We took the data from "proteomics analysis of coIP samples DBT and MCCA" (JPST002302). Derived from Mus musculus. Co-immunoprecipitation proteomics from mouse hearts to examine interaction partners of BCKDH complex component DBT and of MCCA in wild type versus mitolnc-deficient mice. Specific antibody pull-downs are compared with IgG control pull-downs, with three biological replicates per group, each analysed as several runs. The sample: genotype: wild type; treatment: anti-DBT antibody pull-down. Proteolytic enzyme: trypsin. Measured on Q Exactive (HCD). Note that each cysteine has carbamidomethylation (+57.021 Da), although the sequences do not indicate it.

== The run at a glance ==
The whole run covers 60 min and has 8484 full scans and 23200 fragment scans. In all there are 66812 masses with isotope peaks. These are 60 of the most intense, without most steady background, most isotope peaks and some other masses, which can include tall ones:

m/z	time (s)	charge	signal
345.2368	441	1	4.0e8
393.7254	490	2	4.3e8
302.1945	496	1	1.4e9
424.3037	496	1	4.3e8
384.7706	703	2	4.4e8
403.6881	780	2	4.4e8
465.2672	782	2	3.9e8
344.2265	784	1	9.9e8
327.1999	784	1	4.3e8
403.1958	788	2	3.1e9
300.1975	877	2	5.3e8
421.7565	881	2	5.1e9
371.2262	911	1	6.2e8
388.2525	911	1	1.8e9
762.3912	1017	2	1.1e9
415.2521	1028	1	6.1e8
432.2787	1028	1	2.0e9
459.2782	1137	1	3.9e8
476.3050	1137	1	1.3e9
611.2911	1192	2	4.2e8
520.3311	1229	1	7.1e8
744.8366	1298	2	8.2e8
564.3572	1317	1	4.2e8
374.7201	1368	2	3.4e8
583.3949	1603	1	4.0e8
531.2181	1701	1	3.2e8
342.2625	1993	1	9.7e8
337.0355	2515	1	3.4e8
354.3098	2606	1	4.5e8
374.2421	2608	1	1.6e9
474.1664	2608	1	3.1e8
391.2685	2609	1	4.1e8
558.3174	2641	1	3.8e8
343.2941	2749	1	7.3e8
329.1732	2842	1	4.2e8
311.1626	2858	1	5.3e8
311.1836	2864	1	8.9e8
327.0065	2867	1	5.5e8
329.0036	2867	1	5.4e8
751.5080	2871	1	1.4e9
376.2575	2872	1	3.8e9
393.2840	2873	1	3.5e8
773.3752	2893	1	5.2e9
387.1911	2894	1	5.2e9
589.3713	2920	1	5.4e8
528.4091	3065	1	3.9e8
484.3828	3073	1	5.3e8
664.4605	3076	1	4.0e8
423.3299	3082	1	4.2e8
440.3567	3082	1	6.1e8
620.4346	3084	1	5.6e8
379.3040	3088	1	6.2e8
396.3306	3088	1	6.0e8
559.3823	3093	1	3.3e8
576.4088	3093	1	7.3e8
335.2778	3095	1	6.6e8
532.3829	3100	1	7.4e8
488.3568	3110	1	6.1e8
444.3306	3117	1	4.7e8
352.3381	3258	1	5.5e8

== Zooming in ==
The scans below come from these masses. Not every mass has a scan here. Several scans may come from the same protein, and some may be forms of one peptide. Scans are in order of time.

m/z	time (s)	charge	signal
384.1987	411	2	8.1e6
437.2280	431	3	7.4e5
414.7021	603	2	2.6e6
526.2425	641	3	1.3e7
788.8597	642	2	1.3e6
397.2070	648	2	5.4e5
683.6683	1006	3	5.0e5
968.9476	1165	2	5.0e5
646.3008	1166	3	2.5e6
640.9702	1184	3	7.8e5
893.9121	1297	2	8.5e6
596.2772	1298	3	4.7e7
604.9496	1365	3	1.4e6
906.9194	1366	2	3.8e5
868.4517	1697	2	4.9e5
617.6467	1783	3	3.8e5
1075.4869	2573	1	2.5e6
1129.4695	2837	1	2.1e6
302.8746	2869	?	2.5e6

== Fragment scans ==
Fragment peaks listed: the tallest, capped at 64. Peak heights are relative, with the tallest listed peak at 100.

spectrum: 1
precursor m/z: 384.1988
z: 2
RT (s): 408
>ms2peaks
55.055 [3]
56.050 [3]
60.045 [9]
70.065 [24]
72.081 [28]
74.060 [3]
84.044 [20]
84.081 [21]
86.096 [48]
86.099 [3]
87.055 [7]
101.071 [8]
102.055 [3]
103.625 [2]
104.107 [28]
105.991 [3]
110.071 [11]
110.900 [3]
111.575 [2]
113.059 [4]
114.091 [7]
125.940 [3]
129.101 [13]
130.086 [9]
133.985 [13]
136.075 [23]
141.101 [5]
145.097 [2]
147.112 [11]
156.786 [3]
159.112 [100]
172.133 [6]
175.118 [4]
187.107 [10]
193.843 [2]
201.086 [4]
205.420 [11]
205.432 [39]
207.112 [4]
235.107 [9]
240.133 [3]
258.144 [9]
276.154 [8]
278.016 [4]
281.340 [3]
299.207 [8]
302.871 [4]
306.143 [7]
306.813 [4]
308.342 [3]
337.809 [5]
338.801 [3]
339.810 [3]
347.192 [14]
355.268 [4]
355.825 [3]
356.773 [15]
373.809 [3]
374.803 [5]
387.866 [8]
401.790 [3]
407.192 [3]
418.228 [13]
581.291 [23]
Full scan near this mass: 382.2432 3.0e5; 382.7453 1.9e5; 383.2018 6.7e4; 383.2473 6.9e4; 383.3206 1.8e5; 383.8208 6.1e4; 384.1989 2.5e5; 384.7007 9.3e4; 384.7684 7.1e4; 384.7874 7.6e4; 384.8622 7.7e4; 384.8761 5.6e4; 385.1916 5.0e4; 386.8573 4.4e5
Candidates, best first:
1. SVYAAEK 95%
Peaks accounted for: [(60.05, "a1"), (72.08, "V immonium"), (84.04, "E-H2O immonium"), (84.08, "K-NH3 immonium"), (102.06, "E immonium"), (129.10, "y1-H2O"), (130.09, "y1-NH3"), (136.08, "Y immonium"), (147.11, "y1"), (159.11, "a2"), (187.11, "b2"), (258.14, "y2-H2O"), (276.15, "y2"), (306.14, "internal YAA"), (347.19, "y3"), (418.23, "y4"), (581.29, "y5")]

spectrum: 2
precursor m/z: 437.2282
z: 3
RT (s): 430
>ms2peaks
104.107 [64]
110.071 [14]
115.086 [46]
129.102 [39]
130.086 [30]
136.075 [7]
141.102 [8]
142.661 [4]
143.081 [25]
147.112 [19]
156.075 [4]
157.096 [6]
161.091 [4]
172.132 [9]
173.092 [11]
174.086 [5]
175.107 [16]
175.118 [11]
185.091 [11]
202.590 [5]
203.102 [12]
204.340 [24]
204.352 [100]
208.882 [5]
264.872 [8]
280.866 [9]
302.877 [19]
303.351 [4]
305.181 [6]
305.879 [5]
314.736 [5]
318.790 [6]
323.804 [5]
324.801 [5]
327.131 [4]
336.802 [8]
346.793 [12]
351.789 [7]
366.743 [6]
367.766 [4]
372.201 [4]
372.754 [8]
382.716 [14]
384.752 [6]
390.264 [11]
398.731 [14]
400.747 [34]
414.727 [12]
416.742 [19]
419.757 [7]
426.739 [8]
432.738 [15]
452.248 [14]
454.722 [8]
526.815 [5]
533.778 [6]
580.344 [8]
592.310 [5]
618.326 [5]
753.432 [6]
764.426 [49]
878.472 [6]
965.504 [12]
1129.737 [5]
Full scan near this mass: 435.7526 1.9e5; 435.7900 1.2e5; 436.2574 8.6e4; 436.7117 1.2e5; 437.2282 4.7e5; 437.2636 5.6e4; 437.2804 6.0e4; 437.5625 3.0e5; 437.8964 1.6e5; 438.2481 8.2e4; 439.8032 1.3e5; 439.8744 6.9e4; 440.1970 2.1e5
Candidates, best first:
1. AATTSNPSKFSAK 99%
Peaks accounted for: [(115.09, "a2"), (129.10, "y1-H2O"), (130.09, "y1-NH3"), (143.08, "b2"), (147.11, "y1"), (305.18, "y3"), (382.72, "y7++"), (452.25, "y4"), (533.78, "y10++"), (580.34, "y5"), (618.33, "internal PSKFSA"), (764.43, "y7"), (878.47, "y8"), (965.50, "y9")]

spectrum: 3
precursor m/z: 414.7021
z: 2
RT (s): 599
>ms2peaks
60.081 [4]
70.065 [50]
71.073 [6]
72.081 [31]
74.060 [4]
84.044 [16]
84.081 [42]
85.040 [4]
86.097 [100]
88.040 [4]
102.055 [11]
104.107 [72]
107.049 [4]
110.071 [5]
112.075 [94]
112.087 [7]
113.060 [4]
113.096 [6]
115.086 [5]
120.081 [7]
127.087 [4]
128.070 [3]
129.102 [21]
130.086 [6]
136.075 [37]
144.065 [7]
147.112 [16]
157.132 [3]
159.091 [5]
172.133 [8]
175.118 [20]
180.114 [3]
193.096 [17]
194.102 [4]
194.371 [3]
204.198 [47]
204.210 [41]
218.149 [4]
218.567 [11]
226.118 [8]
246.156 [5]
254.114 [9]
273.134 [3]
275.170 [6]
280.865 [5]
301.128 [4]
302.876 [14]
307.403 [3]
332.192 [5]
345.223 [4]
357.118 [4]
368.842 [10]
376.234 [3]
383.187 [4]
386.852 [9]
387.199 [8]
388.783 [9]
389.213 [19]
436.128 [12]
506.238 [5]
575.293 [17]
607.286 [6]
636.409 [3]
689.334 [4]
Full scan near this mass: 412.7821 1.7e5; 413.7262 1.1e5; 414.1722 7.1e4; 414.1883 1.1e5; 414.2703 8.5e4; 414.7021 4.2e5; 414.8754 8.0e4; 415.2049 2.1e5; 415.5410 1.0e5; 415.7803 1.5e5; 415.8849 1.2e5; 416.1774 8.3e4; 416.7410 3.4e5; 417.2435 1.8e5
Candidates, best first:
1. [+42.0106]-PNWGGGAK 99%
Peaks accounted for: [(70.07, "P immonium"), (84.08, "K-NH3 immonium"), (112.08, "a1"), (129.10, "y1-H2O"), (130.09, "y1-NH3"), (147.11, "y1"), (159.09, "W immonium"), (218.15, "y2"), (226.12, "a2"), (254.11, "b2"), (275.17, "y3"), (301.13, "internal WGG"), (332.19, "y4"), (389.21, "y5"), (575.29, "y6"), (689.33, "y7")]

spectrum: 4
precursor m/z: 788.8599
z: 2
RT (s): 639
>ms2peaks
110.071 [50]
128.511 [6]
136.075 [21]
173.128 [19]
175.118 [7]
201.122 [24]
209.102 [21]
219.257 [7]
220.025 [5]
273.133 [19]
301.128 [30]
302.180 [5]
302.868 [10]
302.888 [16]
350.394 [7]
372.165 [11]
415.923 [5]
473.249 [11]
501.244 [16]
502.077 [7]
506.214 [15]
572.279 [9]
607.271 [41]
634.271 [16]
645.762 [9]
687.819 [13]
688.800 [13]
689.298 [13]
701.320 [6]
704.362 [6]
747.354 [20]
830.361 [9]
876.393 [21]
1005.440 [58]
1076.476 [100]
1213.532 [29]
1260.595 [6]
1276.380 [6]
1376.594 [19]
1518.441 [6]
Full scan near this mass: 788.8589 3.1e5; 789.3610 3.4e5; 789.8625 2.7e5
Candidates, best first:
1. TVYHAEEIQCNGR 99%
Peaks accounted for: [(110.07, "H immonium"), (136.08, "Y immonium"), (173.13, "a2"), (175.12, "y1"), (201.12, "b2"), (209.10, "internal HA"), (273.13, "internal YH-CO"), (301.13, "internal YH"), (372.17, "internal YHA"), (473.25, "a4"), (501.24, "b4"), (506.21, "y4"), (572.28, "b5"), (607.27, "y10++"), (634.27, "y5"), (688.80, "y11++"), (689.30, "y11++ 13C"), (701.32, "b6"), (747.35, "y6"), (830.36, "b7"), (876.39, "y7"), (1005.44, "y8"), (1076.48, "y9"), (1213.53, "y10"), (1376.59, "y11")]

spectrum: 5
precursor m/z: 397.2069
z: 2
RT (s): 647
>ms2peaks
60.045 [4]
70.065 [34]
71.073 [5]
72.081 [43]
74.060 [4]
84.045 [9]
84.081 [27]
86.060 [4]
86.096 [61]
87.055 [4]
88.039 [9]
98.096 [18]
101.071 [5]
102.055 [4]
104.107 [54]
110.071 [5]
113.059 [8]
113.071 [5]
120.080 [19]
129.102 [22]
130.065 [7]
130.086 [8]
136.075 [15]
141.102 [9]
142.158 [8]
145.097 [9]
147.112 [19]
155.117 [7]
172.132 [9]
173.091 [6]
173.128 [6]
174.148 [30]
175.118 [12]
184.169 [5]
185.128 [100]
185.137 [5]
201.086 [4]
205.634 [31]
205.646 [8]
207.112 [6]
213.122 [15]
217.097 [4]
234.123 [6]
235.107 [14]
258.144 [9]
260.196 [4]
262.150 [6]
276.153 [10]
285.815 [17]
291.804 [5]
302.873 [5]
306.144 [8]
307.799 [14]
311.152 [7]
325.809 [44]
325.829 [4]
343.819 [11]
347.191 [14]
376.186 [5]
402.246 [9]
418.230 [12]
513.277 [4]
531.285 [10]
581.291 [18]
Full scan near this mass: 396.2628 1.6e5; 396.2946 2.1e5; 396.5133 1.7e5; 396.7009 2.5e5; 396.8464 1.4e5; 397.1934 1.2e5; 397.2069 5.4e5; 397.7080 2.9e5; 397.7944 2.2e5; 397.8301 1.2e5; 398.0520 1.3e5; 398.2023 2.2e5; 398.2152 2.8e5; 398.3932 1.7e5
Relative to scan 1, the neutral mass is about 26.02 Da heavier. Shared peaks include that scan's y1, y2, y3, y4 and y5. Shifted by that mass: that scan's b2 to 213.12.
Candidates, best first:
1. [+26.0157]-SVYAAEK 85%
2. something else 15%
Peaks accounted for: [(60.05, "S immonium"), (72.08, "V immonium"), (84.05, "E-H2O immonium"), (84.08, "K-NH3 immonium"), (86.06, "a1"), (102.06, "E immonium"), (129.10, "y1-H2O"), (130.09, "y1-NH3"), (136.08, "Y immonium"), (147.11, "y1"), (185.13, "a2"), (213.12, "b2"), (258.14, "y2-H2O"), (276.15, "y2"), (306.14, "internal YAA"), (347.19, "y3"), (376.19, "b3"), (418.23, "y4"), (581.29, "y5")]

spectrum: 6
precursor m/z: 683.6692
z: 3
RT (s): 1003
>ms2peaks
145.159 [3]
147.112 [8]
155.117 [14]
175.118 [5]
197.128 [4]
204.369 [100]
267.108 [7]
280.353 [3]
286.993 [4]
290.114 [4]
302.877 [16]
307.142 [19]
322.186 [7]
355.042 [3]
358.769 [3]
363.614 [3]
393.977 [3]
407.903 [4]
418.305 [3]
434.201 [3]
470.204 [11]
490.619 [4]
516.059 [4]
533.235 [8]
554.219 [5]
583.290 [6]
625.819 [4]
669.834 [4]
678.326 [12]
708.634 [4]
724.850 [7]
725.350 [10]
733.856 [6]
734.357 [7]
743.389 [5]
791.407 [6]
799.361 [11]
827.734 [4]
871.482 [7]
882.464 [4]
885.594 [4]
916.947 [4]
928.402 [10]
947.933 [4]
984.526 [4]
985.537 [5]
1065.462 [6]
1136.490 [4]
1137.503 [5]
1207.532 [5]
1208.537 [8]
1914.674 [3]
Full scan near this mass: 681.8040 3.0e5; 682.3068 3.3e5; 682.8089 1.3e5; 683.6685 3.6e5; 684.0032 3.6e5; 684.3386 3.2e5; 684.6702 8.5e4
Candidates, best first:
1. [+26.0157]-KALDSTTVAAHESEIYCK 90%
Peaks accounted for: [(147.11, "y1"), (155.12, "b1"), (290.11, "y2-NH3"), (307.14, "y2"), (470.20, "y3"), (533.24, "y8++"), (583.29, "y4"), (625.82, "b12++"), (724.85, "b14-H2O++"), (725.35, "b14-H2O++ 13C"), (733.86, "b14++"), (734.36, "b14++ 13C"), (743.39, "b7"), (799.36, "y6"), (928.40, "y7"), (947.93, "y17++"), (984.53, "b10"), (985.54, "b10 13C"), (1065.46, "y8"), (1136.49, "y9"), (1137.50, "y9 13C"), (1207.53, "y10"), (1208.54, "y10 13C")]

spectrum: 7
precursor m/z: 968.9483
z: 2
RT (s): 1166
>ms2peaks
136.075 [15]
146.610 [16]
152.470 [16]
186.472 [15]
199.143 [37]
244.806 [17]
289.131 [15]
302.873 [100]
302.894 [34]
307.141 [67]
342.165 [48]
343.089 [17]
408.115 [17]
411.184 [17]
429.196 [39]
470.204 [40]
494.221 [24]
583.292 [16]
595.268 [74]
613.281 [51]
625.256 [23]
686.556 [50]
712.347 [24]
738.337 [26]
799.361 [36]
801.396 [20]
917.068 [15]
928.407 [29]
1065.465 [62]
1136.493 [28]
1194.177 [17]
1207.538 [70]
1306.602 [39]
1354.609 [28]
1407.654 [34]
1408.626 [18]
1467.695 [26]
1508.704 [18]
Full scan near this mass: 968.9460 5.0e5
Against scan 6, this peptide measures about 112.10 Da lighter. The peaks in common include that scan's y2, y3, y4, y6, y7, y8, y9 and y10.
Candidates, best first:
1. [+42.0106]-ALDSTTVAAHESEIYCK 90%
Peaks accounted for: [(136.08, "Y immonium"), (199.14, "a2"), (289.13, "y2-H2O"), (307.14, "y2"), (342.17, "b3"), (411.18, "b4-H2O"), (429.20, "b4"), (470.20, "y3"), (583.29, "y4"), (595.27, "y10-H2O++"), (613.28, "b12++"), (799.36, "y6"), (801.40, "b8"), (928.41, "y7"), (1065.47, "y8"), (1136.49, "y9"), (1207.54, "y10"), (1306.60, "y11"), (1354.61, "b13"), (1407.65, "y12"), (1467.70, "b14"), (1508.70, "y13")]

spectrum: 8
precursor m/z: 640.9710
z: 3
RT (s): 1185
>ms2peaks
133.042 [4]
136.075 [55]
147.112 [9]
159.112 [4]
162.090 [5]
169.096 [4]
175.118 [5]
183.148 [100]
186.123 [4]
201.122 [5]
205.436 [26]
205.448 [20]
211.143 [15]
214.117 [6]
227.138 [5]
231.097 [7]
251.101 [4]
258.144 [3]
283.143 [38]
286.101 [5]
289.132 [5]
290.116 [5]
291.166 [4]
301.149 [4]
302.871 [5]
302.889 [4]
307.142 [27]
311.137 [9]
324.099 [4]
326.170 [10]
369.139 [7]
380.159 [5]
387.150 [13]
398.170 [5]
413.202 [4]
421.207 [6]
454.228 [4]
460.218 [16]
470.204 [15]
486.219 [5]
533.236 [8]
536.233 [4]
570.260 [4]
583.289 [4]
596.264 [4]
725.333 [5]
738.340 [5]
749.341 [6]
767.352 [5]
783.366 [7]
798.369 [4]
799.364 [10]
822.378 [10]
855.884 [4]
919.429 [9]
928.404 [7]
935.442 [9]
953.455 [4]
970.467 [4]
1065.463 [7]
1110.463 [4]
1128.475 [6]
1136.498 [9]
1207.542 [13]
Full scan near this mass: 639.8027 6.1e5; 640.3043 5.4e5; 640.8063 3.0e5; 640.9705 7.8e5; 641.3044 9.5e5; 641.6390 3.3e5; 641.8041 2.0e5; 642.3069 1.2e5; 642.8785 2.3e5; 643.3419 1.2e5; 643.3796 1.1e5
Compared with scan 6, the neutral mass is about 128.09 Da lighter. Shared peaks include scan 6's y3, y4, y6, y7, y8, y8++, y9 and y10.
Candidates, best first:
1. [+26.0157]-ALDSTTVAAHESEIYCK 85%
2. something else 15%
Peaks accounted for: [(133.04, "C(cam) immonium"), (136.08, "Y immonium"), (147.11, "y1"), (183.15, "a2"), (201.12, "internal TV"), (211.14, "b2"), (289.13, "y2-H2O"), (290.12, "y2-NH3"), (307.14, "y2"), (324.10, "internal YC"), (326.17, "b3"), (413.20, "b4"), (470.20, "y3"), (533.24, "y8++"), (583.29, "y4"), (798.37, "y14++"), (799.36, "y6"), (855.88, "y15++"), (928.40, "y7"), (1065.46, "y8"), (1136.50, "y9"), (1207.54, "y10")]

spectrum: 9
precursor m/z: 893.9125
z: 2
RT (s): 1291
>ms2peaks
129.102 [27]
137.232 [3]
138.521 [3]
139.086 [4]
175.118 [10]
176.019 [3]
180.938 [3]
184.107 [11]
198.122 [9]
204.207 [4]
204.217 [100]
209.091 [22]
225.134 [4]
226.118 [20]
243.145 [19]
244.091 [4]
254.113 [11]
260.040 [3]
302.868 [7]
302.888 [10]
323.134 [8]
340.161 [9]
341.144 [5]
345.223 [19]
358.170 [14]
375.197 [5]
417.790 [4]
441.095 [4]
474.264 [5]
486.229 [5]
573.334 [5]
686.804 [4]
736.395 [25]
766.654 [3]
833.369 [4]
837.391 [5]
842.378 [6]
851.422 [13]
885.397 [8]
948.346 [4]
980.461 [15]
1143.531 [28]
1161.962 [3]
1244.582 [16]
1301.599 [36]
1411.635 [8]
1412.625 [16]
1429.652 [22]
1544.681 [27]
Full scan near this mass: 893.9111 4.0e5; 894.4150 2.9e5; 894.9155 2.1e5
Candidates, best first:
1. NKDQGTYEDYVEGLR 99%
Peaks accounted for: [(175.12, "y1"), (225.13, "b2-H2O"), (226.12, "b2-NH3"), (243.15, "b2"), (244.09, "internal DQ"), (340.16, "b3-H2O"), (341.14, "b3-NH3"), (345.22, "y3"), (358.17, "b3"), (474.26, "y4"), (486.23, "b4"), (573.33, "y5"), (736.40, "y6"), (851.42, "y7"), (885.40, "parent-NH3++"), (980.46, "y8"), (1143.53, "y9"), (1244.58, "y10"), (1301.60, "y11"), (1411.64, "y12-H2O"), (1412.63, "y12-NH3"), (1429.65, "y12"), (1544.68, "y13")]

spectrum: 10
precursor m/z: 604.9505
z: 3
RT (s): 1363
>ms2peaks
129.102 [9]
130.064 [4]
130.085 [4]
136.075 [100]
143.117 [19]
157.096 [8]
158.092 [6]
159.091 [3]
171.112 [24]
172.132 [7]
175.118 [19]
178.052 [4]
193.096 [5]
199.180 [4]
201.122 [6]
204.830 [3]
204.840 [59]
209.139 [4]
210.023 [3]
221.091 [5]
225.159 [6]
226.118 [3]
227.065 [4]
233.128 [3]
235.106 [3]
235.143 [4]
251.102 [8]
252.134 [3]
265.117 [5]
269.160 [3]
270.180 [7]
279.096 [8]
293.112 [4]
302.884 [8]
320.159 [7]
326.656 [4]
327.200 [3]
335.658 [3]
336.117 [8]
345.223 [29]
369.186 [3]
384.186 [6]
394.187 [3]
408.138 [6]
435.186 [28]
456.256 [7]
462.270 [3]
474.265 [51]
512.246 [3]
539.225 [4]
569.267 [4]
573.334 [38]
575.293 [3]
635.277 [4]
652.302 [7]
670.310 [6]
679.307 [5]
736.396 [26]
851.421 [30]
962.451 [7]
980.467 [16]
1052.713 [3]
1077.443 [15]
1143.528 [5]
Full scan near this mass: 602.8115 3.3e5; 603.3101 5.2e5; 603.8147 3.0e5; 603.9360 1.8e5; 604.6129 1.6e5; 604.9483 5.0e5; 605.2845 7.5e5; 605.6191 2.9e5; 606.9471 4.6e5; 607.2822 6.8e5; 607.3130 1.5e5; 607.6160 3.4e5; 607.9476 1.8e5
Against scan 9, this peptide measures about 26.02 Da heavier. Recurring here: scan 9's y1, y3, y4, y5, y6, y7, y8 and y9. Shifted by that mass: scan 9's b2 to 269.16, b3 to 384.19, b4 to 512.25.
Candidates, best first:
1. [+26.0157]-NKDQGTYEDYVEGLR 85%
2. something else 15%
Peaks accounted for: [(136.08, "Y immonium"), (143.12, "internal GL-CO"), (158.09, "y1-NH3"), (171.11, "internal GL"), (175.12, "y1"), (251.10, "internal DY-CO"), (252.13, "b2-NH3"), (265.12, "internal TY"), (269.16, "b2"), (279.10, "internal DY"), (293.11, "internal YE"), (326.66, "b6-H2O++"), (335.66, "b6++"), (345.22, "y3"), (384.19, "b3"), (408.14, "internal YED"), (456.26, "y4-H2O"), (474.27, "y4"), (512.25, "b4"), (539.23, "b9++"), (569.27, "b5"), (573.33, "y5"), (652.30, "b6-H2O"), (670.31, "b6"), (736.40, "y6"), (851.42, "y7"), (962.45, "y8-H2O"), (980.47, "y8"), (1077.44, "b9"), (1143.53, "y9")]

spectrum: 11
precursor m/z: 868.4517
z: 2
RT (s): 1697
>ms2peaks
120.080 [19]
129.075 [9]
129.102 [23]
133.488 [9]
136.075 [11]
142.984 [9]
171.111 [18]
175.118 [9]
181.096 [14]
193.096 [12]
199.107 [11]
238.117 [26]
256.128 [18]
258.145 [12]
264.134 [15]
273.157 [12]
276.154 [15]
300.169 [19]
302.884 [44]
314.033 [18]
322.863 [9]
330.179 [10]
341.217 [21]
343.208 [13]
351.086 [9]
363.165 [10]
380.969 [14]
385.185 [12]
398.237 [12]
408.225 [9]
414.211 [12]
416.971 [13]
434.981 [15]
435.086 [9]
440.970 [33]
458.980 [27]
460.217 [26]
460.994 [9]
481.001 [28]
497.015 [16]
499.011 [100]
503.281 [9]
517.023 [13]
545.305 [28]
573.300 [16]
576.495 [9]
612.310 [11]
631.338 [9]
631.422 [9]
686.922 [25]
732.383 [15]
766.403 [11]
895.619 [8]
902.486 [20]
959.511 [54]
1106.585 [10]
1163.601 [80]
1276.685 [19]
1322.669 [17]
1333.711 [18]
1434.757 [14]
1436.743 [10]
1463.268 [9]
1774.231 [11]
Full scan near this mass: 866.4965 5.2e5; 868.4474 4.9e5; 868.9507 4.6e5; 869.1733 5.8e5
Candidates, best first:
1. FGPTGIGFGGLTQQVEK 99%
Peaks accounted for: [(120.08, "F immonium"), (129.10, "y1-H2O"), (238.12, "internal GPT-H2O"), (256.13, "internal GPT"), (258.15, "y2-H2O"), (276.15, "y2"), (385.19, "b4-H2O"), (460.22, "b5"), (503.28, "y4"), (545.31, "a6"), (573.30, "b6"), (612.31, "b7-H2O"), (631.34, "y5"), (732.38, "y6"), (766.40, "y15++"), (902.49, "y8"), (959.51, "y9"), (1106.59, "y10"), (1163.60, "y11"), (1276.69, "y12"), (1333.71, "y13"), (1434.76, "y14")]

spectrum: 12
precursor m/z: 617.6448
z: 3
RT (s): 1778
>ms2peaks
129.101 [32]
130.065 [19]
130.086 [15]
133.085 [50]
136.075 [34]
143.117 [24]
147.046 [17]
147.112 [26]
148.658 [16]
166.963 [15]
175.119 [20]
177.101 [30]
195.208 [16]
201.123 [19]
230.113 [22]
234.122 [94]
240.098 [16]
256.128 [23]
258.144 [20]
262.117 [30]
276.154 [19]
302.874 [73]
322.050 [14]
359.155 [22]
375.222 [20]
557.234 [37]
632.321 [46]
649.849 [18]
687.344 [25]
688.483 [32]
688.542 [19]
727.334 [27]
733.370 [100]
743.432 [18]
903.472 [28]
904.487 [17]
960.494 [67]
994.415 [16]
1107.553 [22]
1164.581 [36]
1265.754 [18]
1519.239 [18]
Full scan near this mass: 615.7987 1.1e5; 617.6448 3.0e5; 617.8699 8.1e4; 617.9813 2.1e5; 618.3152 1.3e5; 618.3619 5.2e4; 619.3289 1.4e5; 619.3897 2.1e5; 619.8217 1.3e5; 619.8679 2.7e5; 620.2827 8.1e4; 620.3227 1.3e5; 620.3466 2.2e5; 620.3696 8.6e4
Candidates, best first:
1. NFGPTGIGFGGLTQ[+0.9840]QVEK 60%
2. NFGPTGIGFGGLTQQ[+0.9840]VEK 35%
Too few site-determining ions to place the modification firmly.
Fragments explained for the leading candidate: [(129.10, "y1-H2O"), (130.09, "y1-NH3"), (147.11, "y1"), (234.12, "a2"), (256.13, "internal GPT"), (258.14, "y2-H2O"), (262.12, "b2"), (276.15, "y2"), (359.16, "internal TQ[+0.9840]Q"), (375.22, "y3"), (557.23, "b6-NH3"), (632.32, "y5"), (687.34, "b7"), (727.33, "b8-NH3"), (733.37, "y6"), (903.47, "y8"), (960.49, "y9"), (1107.55, "y10"), (1164.58, "y11")]

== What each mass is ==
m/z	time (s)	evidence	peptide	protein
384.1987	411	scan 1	SVYAAEK	Csrp3 (or a close relative)
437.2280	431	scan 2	AATTSNPSKFSAK	Csrp3
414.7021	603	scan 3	[+42.0106]-PNWGGGAK	Csrp3
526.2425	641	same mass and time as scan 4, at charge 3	TVYHAEEIQCNGR	Csrp3
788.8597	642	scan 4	TVYHAEEIQCNGR	Csrp3
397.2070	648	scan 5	[+26.0157]-SVYAAEK	Csrp3 (or a close relative)
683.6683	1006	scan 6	[+26.0157]-KALDSTTVAAHESEIYCK	Csrp3
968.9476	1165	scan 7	[+42.0106]-ALDSTTVAAHESEIYCK	Csrp3
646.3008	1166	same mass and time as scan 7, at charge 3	[+42.0106]-ALDSTTVAAHESEIYCK	Csrp3
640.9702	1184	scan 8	[+26.0157]-ALDSTTVAAHESEIYCK	Csrp3
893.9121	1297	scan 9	NKDQGTYEDYVEGLR	Myl6
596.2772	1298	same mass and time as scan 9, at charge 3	NKDQGTYEDYVEGLR	Myl6
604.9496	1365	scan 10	[+26.0157]-NKDQGTYEDYVEGLR	Myl6
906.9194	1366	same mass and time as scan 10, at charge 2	[+26.0157]-NKDQGTYEDYVEGLR	Myl6
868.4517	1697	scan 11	FGPTGIGFGGLTQQVEK	Csrp3
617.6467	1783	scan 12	NFGPTGIGFGGLTQ[+0.9840]QVEK (site uncertain)	Csrp3
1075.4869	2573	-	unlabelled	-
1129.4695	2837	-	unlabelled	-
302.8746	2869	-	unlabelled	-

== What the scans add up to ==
- Scans 1, 2, 3, 4, 5, 6, 7, 8, 11 and 12: 8 peptides of Cysteine and glycine-rich protein 3 (Csrp3, P50462). These scans cover residues 2-9, 16-28, 42-59, 101-113, 126-132 and 175-192 of its 194 residues. 1 of the peptides could also come from a close relative.